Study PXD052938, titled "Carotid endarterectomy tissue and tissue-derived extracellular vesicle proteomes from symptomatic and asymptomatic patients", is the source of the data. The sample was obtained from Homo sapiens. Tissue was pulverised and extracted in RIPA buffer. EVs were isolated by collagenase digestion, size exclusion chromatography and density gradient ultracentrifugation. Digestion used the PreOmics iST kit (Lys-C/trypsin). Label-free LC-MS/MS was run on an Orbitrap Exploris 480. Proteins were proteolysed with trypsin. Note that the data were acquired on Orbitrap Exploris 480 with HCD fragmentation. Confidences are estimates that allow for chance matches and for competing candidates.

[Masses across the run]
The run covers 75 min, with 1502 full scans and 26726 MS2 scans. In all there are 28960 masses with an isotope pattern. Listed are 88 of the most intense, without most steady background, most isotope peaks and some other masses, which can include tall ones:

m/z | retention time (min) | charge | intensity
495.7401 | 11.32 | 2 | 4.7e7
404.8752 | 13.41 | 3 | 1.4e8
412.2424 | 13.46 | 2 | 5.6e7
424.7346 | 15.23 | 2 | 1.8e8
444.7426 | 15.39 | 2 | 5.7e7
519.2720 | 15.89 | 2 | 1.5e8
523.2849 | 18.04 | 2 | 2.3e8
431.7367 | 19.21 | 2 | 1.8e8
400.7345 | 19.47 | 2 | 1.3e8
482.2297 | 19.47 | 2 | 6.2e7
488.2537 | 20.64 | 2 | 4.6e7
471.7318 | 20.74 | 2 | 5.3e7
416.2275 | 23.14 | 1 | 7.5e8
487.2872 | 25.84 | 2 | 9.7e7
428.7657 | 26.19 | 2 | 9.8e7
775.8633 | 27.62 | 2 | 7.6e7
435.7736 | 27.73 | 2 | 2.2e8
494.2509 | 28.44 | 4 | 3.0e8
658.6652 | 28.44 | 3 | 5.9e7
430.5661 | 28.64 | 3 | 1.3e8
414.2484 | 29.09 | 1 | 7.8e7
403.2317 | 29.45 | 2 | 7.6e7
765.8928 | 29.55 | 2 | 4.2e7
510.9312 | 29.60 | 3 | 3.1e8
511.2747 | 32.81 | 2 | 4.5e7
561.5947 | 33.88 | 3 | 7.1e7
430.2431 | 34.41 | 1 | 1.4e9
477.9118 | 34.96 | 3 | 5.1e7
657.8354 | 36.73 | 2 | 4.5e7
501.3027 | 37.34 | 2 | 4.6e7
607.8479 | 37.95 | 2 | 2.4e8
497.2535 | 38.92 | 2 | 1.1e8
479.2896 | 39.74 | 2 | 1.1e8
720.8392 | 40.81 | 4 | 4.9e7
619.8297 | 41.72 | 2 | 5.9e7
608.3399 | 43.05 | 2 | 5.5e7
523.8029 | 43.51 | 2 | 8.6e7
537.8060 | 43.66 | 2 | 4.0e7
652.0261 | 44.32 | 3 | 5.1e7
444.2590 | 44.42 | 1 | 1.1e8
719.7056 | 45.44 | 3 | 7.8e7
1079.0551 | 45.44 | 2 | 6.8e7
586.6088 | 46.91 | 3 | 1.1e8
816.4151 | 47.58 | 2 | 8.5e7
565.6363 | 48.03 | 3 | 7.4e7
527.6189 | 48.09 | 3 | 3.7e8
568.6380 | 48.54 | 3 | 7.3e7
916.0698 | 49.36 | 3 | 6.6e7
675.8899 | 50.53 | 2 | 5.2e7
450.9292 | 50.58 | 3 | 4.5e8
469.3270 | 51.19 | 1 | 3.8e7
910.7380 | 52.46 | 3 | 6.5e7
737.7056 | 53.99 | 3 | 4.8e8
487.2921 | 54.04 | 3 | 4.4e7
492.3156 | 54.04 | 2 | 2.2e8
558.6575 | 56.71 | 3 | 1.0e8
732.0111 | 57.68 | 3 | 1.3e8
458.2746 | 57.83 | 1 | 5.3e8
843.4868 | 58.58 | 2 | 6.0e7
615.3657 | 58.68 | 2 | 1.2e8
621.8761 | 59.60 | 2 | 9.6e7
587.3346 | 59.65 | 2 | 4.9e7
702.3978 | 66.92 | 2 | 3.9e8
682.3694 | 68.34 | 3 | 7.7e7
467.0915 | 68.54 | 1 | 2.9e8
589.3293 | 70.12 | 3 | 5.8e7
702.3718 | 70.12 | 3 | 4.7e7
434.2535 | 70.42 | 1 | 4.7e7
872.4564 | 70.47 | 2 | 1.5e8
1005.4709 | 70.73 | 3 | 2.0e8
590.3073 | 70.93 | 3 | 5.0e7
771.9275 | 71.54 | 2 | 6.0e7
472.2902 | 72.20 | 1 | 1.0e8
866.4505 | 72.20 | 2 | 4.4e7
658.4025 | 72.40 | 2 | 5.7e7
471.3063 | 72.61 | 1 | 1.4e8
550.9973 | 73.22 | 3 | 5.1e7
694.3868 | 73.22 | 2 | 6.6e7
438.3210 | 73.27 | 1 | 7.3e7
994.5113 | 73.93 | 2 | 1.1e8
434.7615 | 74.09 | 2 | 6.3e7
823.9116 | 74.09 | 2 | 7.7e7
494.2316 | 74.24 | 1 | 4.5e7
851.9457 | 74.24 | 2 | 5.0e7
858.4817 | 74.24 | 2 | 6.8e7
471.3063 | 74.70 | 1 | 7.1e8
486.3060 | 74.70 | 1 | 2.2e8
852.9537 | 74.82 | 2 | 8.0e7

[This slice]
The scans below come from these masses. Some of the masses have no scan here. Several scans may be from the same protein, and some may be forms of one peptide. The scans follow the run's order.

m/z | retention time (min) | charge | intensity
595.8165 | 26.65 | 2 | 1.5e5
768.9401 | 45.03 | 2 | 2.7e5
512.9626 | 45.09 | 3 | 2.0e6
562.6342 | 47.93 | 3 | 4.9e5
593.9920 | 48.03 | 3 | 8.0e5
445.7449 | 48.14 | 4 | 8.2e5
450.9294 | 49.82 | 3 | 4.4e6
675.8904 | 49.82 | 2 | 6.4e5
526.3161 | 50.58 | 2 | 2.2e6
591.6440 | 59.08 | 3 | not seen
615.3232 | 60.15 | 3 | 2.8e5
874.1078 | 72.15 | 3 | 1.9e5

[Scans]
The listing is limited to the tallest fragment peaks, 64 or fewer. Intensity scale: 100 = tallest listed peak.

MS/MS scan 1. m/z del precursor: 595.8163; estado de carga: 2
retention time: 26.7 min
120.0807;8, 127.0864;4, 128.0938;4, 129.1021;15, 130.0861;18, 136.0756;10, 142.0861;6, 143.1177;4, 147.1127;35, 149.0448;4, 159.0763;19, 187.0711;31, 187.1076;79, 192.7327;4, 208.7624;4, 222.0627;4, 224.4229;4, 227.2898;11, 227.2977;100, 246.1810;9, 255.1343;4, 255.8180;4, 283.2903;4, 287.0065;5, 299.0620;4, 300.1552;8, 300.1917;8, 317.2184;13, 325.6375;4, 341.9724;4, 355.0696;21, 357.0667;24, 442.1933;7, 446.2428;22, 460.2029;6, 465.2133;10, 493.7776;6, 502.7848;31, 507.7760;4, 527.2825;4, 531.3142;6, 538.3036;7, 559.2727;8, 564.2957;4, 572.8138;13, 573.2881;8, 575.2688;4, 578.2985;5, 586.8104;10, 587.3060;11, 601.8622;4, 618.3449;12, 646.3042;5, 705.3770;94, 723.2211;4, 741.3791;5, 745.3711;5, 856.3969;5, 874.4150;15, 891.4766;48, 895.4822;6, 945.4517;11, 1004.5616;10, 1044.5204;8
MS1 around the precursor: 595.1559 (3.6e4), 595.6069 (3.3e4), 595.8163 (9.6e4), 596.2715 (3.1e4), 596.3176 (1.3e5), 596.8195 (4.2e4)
Proposed sequence: DALK(cm)SSVDAVK, probability 0.75
Assignments: y1-H2O at 129.1021; y1-NH3 at 130.0861; y1 at 147.1127; a2 at 159.0763; b2 at 187.0711; internal SV at 187.1076; y2 at 246.1810; b3 at 300.1552; y3-NH3 at 300.1917; y3 at 317.2184; y8++ at 446.2428; y9-H2O++ at 493.7776; y9++ at 502.7848; y5 at 531.3142; y10++ at 538.3036; b5 at 573.2881; precursor-H2O++ at 586.8104; precursor-NH3++ at 587.3060; y6 at 618.3449; y7 at 705.3770; b7-H2O at 741.3791; b8-H2O at 856.3969; b8 at 874.4150; y8 at 891.4766; b9 at 945.4517; y9 at 1004.5616; b10 at 1044.5204

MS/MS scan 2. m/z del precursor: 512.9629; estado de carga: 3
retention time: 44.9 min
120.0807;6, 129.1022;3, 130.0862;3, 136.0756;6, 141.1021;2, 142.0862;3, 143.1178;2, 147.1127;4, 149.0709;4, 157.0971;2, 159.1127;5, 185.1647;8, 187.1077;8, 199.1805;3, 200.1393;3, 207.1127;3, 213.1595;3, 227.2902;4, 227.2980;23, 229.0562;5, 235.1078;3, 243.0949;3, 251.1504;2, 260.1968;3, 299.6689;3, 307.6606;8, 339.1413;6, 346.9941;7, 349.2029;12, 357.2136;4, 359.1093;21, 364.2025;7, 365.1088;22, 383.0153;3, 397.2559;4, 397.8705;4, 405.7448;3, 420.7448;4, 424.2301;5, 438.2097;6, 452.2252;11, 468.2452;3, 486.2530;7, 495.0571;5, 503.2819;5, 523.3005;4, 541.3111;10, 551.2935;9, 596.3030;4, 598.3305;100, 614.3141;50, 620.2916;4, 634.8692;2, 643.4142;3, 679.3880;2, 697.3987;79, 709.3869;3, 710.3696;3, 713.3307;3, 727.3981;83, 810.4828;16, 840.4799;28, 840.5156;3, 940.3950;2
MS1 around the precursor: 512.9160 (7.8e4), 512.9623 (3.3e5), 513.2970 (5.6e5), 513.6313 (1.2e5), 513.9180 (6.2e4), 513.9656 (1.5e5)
Proposed sequence: K(cm)GLEQLLVGGSHLK, probability 0.75
Assignments: y1-H2O at 129.1022; y1-NH3 at 130.0862; y1 at 147.1127; internal VG at 157.0971; a1 at 159.1127; internal LV-CO at 185.1647; internal LV at 213.1595; internal HL at 251.1504; y2 at 260.1968; y6++ at 299.6689; b5++ at 307.6606; internal GGSH at 339.1413; y7++ at 349.2029; b3 at 357.2136; b6++ at 364.2025; y3 at 397.2559; y8++ at 405.7448; b7++ at 420.7448; b4-H2O at 468.2452; b4 at 486.2530; y5-H2O at 523.3005; y5 at 541.3111; b5-H2O at 596.3030; y6 at 598.3305; b5 at 614.3141; y7-H2O at 679.3880; y7 at 697.3987; b6-H2O at 709.3869; b6-NH3 at 710.3696; b6 at 727.3981; y8 at 810.4828; b7 at 840.4799

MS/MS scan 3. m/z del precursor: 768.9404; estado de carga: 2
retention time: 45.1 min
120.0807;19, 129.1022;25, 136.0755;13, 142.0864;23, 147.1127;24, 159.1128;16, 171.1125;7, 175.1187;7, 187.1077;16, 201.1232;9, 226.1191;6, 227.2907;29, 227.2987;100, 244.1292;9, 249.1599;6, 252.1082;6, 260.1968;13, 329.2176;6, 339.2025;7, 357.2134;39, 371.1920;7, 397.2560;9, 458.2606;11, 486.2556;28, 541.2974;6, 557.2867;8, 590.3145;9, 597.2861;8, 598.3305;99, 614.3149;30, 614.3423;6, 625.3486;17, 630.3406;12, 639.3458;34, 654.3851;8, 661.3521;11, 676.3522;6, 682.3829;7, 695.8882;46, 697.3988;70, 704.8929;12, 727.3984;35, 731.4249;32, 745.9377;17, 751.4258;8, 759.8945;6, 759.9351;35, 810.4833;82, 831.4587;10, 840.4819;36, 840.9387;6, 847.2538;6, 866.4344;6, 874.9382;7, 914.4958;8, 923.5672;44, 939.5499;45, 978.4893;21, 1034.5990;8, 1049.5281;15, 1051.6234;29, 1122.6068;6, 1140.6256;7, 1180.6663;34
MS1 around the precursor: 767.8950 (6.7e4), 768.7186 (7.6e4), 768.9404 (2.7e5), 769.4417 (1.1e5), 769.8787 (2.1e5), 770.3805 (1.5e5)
Proposed sequence: K(cm)GLEQLLVGGSHLK, probability 0.70
Assignments: y1-H2O at 129.1022; y1 at 147.1127; a1 at 159.1128; internal GL at 171.1125; b2-H2O at 226.1191; b2 at 244.1292; y2 at 260.1968; a3 at 329.2176; b3-H2O at 339.2025; b3 at 357.2134; internal LEQ at 371.1920; y3 at 397.2560; a4 at 458.2606; b4 at 486.2556; b5-NH3 at 597.2861; y6 at 598.3305; b5 at 614.3149; b12-H2O++ at 630.3406; b12++ at 639.3458; b13++ at 695.8882; y7 at 697.3988; b6 at 727.3984; precursor-H2O++ at 759.9351; y8 at 810.4833; b7 at 840.4819; y9 at 923.5672; b8 at 939.5499; y10-NH3 at 1034.5990; y10 at 1051.6234; b11-H2O at 1122.6068; b11 at 1140.6256; y11 at 1180.6663

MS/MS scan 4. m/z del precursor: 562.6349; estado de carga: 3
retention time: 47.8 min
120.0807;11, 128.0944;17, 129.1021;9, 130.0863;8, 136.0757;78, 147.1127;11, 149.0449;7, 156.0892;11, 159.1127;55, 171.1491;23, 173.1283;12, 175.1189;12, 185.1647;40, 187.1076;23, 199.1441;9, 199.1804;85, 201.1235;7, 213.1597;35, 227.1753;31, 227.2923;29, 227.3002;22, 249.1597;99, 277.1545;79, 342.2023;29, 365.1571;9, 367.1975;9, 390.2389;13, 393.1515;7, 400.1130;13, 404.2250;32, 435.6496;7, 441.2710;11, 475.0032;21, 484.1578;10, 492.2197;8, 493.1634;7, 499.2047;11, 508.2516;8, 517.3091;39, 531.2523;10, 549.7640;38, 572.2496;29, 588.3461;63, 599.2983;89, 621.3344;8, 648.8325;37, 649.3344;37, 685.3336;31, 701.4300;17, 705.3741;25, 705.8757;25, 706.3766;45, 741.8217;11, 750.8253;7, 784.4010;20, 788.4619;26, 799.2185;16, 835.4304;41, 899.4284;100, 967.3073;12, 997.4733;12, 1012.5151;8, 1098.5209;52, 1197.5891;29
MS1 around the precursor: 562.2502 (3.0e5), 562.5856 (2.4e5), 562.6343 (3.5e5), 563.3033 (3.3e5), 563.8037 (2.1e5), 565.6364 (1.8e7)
Proposed sequence: YLIVVTD(-h2o)GHPLEGYK, probability 0.70; alternatively YLIVVT(-h2o)DGHPLEGYK, probability 0.15
Assignments (best match): y1-H2O at 129.1021; y1-NH3 at 130.0863; immonium Y at 136.0757; y1 at 147.1127; a2 at 249.1597; b2 at 277.1545; y3 at 367.1975; b3 at 390.2389; internal TD(-h2o)GH at 393.1515; y10++ at 549.7640; y11++ at 599.2983; y12++ at 648.8325; y12++ iso1 at 649.3344; y13++ at 705.3741; y13++ iso1 at 705.8757; y6 at 706.3766; y9 at 997.4733; y10 at 1098.5209; y11 at 1197.5891

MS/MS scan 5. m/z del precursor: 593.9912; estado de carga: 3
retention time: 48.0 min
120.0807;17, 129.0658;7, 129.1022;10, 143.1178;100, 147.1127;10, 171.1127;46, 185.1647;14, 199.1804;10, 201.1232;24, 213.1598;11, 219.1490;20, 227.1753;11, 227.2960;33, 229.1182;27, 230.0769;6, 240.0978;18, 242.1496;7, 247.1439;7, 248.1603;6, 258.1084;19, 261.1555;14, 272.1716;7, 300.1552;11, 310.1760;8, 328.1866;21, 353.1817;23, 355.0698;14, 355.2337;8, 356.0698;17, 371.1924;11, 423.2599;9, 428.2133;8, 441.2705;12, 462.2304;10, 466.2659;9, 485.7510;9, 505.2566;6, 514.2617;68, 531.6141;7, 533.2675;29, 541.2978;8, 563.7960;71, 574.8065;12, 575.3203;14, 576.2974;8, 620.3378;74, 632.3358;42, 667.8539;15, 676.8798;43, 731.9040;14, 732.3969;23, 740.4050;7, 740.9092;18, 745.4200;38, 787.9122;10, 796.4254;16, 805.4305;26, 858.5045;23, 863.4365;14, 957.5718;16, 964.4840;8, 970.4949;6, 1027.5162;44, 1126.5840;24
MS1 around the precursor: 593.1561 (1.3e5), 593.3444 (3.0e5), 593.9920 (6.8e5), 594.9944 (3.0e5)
Proposed sequence: GLEQLLVGGSHLK(cm)ENK, probability 0.75
Assignments: y1-H2O at 129.1022; a2 at 143.1178; y1 at 147.1127; b2 at 171.1127; internal LV-CO at 185.1647; internal LL-CO at 199.1804; internal LV at 213.1598; internal LL at 227.1753; internal EQ-H2O at 240.0978; internal QL at 242.1496; internal EQ at 258.1084; y2 at 261.1555; b3 at 300.1552; internal LEQ-H2O at 353.1817; internal QLL at 355.2337; internal LEQ at 371.1924; b4 at 428.2133; y8++ at 485.7510; y9-H2O++ at 505.2566; y9++ at 514.2617; b5 at 541.2978; y10++ at 563.7960; y4 at 576.2974; y11++ at 620.3378; y12++ at 676.8798; y13-H2O++ at 731.9040; y13-NH3++ at 732.3969; y13++ at 740.9092; y14-H2O++ at 796.4254; y14++ at 805.4305; y8 at 970.4949; y9 at 1027.5162; y10 at 1126.5840

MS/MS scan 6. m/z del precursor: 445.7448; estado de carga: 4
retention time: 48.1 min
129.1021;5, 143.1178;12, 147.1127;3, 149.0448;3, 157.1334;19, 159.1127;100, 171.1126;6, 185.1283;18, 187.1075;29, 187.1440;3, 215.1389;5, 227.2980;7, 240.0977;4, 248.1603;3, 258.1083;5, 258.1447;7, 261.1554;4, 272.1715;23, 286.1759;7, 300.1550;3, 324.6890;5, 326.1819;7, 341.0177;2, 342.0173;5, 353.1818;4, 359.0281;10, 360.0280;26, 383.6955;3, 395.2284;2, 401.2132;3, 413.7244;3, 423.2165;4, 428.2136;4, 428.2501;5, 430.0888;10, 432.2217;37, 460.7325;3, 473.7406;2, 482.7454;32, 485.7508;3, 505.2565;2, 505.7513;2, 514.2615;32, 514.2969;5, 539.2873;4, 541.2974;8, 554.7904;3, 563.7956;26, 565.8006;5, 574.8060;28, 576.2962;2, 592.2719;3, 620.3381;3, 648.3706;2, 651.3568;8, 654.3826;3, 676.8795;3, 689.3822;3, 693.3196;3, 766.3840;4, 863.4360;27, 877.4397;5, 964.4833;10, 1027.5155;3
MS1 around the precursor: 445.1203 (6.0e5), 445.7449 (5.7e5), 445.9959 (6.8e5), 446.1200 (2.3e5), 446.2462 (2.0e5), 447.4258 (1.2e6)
Proposed sequence: GLEQLLVGGSHLK(cm)ENK, probability 0.75
Assignments: y1-H2O at 129.1021; a2 at 143.1178; y1 at 147.1127; b2 at 171.1126; y2 at 261.1554; b3 at 300.1550; y6++ at 413.7244; b4 at 428.2136; y8++ at 485.7508; y9-H2O++ at 505.2565; y9-NH3++ at 505.7513; y9++ at 514.2615; b5 at 541.2974; y10-H2O++ at 554.7904; y10++ at 563.7956; y4 at 576.2962; y11++ at 620.3381; b6 at 654.3826; y12++ at 676.8795; y5 at 689.3822; y9 at 1027.5155

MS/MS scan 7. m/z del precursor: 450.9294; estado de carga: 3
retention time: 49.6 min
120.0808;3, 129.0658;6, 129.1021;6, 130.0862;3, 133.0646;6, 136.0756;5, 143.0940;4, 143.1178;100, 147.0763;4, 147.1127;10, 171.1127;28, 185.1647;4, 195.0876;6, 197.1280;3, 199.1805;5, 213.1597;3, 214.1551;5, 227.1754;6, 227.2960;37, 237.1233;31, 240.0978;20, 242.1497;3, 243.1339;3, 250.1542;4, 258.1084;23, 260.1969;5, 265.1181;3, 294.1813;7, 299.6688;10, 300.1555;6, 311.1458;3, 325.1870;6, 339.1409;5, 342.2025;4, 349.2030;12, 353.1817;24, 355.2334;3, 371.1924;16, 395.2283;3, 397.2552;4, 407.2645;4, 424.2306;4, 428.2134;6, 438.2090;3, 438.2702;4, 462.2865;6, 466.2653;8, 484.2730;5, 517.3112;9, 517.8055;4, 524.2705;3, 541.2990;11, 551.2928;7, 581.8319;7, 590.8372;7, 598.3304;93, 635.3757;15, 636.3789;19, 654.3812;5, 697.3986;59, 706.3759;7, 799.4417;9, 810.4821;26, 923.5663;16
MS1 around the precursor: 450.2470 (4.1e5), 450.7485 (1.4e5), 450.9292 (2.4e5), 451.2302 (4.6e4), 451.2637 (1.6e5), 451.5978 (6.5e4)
Proposed sequence: GLEQLLVGGSHLK, probability 0.99
Assignments: y1-H2O at 129.1021; y1-NH3 at 130.0862; a2 at 143.1178; y1 at 147.1127; b2 at 171.1127; internal LV-CO at 185.1647; internal LL-CO at 199.1805; internal LV at 213.1597; internal QL-CO at 214.1551; internal LL at 227.1754; internal EQ-H2O at 240.0978; internal QL at 242.1497; internal LE at 243.1339; internal EQ at 258.1084; y2 at 260.1969; y6++ at 299.6688; b3 at 300.1555; internal GGSH at 339.1409; y7++ at 349.2030; internal LEQ-H2O at 353.1817; internal QLL at 355.2334; internal LEQ at 371.1924; y3 at 397.2552; b4 at 428.2134; y9++ at 462.2865; internal LEQL at 484.2730; y10-H2O++ at 517.3112; y10-NH3++ at 517.8055; b5-NH3 at 524.2705; b5 at 541.2990; y11-H2O++ at 581.8319; y11++ at 590.8372; y6 at 598.3304; b6 at 654.3812; y7 at 697.3986; y9 at 923.5663

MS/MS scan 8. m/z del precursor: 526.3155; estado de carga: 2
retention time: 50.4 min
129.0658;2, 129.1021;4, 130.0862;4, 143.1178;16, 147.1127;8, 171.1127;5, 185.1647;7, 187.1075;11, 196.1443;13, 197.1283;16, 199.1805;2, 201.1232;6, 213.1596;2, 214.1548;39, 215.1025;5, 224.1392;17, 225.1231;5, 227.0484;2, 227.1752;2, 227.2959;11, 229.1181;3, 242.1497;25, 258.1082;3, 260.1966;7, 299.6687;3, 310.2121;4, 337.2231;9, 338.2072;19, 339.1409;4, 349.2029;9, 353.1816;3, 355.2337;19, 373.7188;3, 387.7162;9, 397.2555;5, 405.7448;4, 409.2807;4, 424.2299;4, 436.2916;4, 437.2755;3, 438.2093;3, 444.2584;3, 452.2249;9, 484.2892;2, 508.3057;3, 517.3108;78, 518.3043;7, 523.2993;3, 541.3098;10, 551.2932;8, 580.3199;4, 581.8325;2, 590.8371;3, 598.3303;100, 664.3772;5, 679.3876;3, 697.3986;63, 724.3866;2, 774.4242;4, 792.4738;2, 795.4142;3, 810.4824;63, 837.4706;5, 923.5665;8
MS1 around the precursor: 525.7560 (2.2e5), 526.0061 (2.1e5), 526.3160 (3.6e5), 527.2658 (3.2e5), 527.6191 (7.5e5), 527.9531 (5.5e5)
Compared with scan 7, this peptide measures about 299.15 Da lighter. Recurring here: scan 7's y1, y2, y3, y6, y6++, y7, y7++ and y9. Shifted by that mass: scan 7's b5 to 242.1497 (b2 here), b6 to 355.2337 (b3 here).
Proposed sequence: QLLVGGSHLK, probability 0.99
Assignments: y1-H2O at 129.1021; y1-NH3 at 130.0862; y1 at 147.1127; internal LV-CO at 185.1647; internal LL-CO at 199.1805; internal LV at 213.1596; a2 at 214.1548; b2-H2O at 224.1392; b2-NH3 at 225.1231; internal LL at 227.1752; b2 at 242.1497; y2 at 260.1966; y6++ at 299.6687; b3-H2O at 337.2231; b3-NH3 at 338.2072; internal GGSH at 339.1409; y7++ at 349.2029; b3 at 355.2337; b8-H2O++ at 387.7162; y3 at 397.2555; y8++ at 405.7448; b4-H2O at 436.2916; b4-NH3 at 437.2755; b9-H2O++ at 444.2584; y4 at 484.2892; precursor-H2O++ at 517.3108; y5-H2O at 523.2993; y5 at 541.3098; y6-H2O at 580.3199; y6 at 598.3303; y7-H2O at 679.3876; y7 at 697.3986; b8-H2O at 774.4242; y8-H2O at 792.4738; y8 at 810.4824; y9 at 923.5665

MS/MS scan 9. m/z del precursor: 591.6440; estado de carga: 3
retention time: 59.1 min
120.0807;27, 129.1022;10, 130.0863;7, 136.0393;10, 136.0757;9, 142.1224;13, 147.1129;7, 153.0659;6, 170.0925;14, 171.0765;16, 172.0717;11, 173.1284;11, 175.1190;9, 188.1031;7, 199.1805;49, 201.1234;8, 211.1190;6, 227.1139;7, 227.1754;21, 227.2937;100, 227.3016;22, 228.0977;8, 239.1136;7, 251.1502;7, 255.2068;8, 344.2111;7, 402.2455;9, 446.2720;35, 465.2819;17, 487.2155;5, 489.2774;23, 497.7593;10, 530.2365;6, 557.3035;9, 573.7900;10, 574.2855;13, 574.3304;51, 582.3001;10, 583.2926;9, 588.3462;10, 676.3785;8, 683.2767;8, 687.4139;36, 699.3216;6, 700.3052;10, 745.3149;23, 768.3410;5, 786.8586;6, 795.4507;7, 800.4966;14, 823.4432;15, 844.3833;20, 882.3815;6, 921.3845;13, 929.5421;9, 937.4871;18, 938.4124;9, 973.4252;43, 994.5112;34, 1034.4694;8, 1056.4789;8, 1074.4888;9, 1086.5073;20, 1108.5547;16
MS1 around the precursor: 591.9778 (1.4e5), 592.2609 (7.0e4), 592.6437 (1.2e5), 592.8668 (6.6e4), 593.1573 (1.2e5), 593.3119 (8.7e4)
Proposed sequence: LHYSDEVEIIQGLTR, probability 0.99
Assignments: immonium Y at 136.0757; y1 at 175.1190; b2 at 251.1502; y6++ at 344.2111; y4 at 446.2720; b8++ at 487.2155; y5-NH3 at 557.3035; y5 at 574.3304; y6 at 687.4139; b6 at 745.3149; y7 at 800.4966; b7 at 844.3833; y8 at 929.5421; b8 at 973.4252; b9 at 1086.5073

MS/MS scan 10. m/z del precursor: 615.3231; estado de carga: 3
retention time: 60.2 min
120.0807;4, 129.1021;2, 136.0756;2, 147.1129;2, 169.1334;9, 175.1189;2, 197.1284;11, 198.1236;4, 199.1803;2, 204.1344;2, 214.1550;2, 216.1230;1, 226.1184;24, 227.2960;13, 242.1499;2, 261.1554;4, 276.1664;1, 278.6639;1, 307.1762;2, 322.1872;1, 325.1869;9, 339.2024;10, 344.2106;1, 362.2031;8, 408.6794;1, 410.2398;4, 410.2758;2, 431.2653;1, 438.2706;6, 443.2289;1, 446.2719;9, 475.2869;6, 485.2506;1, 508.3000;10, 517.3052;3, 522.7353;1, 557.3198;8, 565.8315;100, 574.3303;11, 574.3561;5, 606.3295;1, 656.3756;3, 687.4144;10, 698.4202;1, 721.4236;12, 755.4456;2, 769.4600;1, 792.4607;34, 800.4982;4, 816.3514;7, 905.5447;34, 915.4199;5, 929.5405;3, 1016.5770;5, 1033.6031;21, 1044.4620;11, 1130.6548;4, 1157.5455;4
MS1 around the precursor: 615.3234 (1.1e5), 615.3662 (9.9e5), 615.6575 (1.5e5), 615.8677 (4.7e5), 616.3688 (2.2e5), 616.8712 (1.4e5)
Relative to scan 9, this peptide measures about 71.04 Da heavier. Recurring here: scan 9's y1, y4, y5, y6, y6++, y7 and y8. Moved by the same mass, divided by the ion's charge: that scan's b2 to 322.1872 (b3 here), b6 to 816.3514 (b7 here), b7 to 915.4199 (b8 here), b8 to 1044.4620 (b9 here), b8++ to 522.7353 (b9++ here).
Proposed sequence: ALHYSDEVEIIQGLTR, probability 0.99
Assignments: immonium Y at 136.0756; y1 at 175.1189; y2 at 276.1664; y5-H2O++ at 278.6639; b3 at 322.1872; y6++ at 344.2106; b7++ at 408.6794; y4 at 446.2719; b4 at 485.2506; b9++ at 522.7353; y5 at 574.3303; y6 at 687.4144; y7 at 800.4982; b7 at 816.3514; b8 at 915.4199; y8 at 929.5405; b9 at 1044.4620; b10 at 1157.5455

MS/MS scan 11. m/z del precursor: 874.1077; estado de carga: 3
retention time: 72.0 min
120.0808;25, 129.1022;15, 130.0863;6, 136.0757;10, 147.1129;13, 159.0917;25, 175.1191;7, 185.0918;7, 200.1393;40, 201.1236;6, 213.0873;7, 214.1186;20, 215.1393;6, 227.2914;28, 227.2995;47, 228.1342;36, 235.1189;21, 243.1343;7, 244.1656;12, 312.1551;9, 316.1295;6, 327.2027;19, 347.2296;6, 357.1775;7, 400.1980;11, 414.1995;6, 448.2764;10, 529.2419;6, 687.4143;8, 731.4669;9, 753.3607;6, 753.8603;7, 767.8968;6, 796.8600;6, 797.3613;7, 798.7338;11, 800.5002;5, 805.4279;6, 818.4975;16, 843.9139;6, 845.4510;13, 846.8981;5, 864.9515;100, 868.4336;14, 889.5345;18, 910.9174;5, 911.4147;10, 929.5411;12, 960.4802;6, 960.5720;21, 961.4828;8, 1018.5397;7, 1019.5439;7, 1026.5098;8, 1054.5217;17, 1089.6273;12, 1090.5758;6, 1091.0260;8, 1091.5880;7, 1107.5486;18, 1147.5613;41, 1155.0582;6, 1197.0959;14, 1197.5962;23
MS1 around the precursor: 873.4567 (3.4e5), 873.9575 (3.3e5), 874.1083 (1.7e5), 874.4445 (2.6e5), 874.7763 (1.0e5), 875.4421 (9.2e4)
Proposed sequence: NLVWNAGALHYSDEVEIIQGLTR plus a sodium ion in place of a proton (+21.982 Da), site not determined, probability 0.40
Assignments: immonium Y at 136.0757; immonium W at 159.0917; y1 at 175.1191; a2 at 200.1393; b2 at 228.1342; b3 at 327.2027; internal VWN at 400.1980; y6 at 687.4143; b14++ at 796.8600; b14++ iso1 at 797.3613; y7 at 800.5002; precursor-NH3+++ at 868.4336; b16++ at 910.9174; b16++ iso1 at 911.4147; y8 at 929.5411; y19++ at 1054.5217; y20++ at 1147.5613; y21++ at 1197.0959; y21++ iso1 at 1197.5962

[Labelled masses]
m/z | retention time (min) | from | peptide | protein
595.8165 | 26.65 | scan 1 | DALK(cm)SSVDAVK (uncertain) | COL6A1, if the peptide is right
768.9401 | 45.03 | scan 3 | K(cm)GLEQLLVGGSHLK (uncertain) | COL6A1, if the peptide is right
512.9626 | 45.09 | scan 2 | K(cm)GLEQLLVGGSHLK (uncertain) | COL6A1, if the peptide is right
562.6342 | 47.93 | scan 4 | YLIVVTD(-h2o)GHPLEGYK (site uncertain) | COL6A1
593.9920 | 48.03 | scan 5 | GLEQLLVGGSHLK(cm)ENK (uncertain) | COL6A1, if the peptide is right
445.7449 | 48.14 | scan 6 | GLEQLLVGGSHLK(cm)ENK (uncertain) | COL6A1, if the peptide is right
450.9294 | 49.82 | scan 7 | GLEQLLVGGSHLK | COL6A1
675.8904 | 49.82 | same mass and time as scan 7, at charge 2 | GLEQLLVGGSHLK | COL6A1
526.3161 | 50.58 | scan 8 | QLLVGGSHLK | COL6A1
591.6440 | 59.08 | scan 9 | LHYSDEVEIIQGLTR | COL6A1
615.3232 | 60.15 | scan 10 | ALHYSDEVEIIQGLTR | COL6A1
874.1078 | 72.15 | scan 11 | NLVWNAGALHYSDEVEIIQGLTR and a sodium ion in place of a proton (+21.982 Da), position not fixed by the fragments (only a guess) | COL6A1, if the peptide is right

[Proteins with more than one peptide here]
- Scans 4, 7, 8, 9 and 10: 5 peptides of Collagen alpha-1(VI) chain (COL6A1, P12109). These scans cover residues 90-105, 136-148 and 152-166 of its 1028 residues. Scans 1, 2, 3, 5, 6 and 11 may belong here too.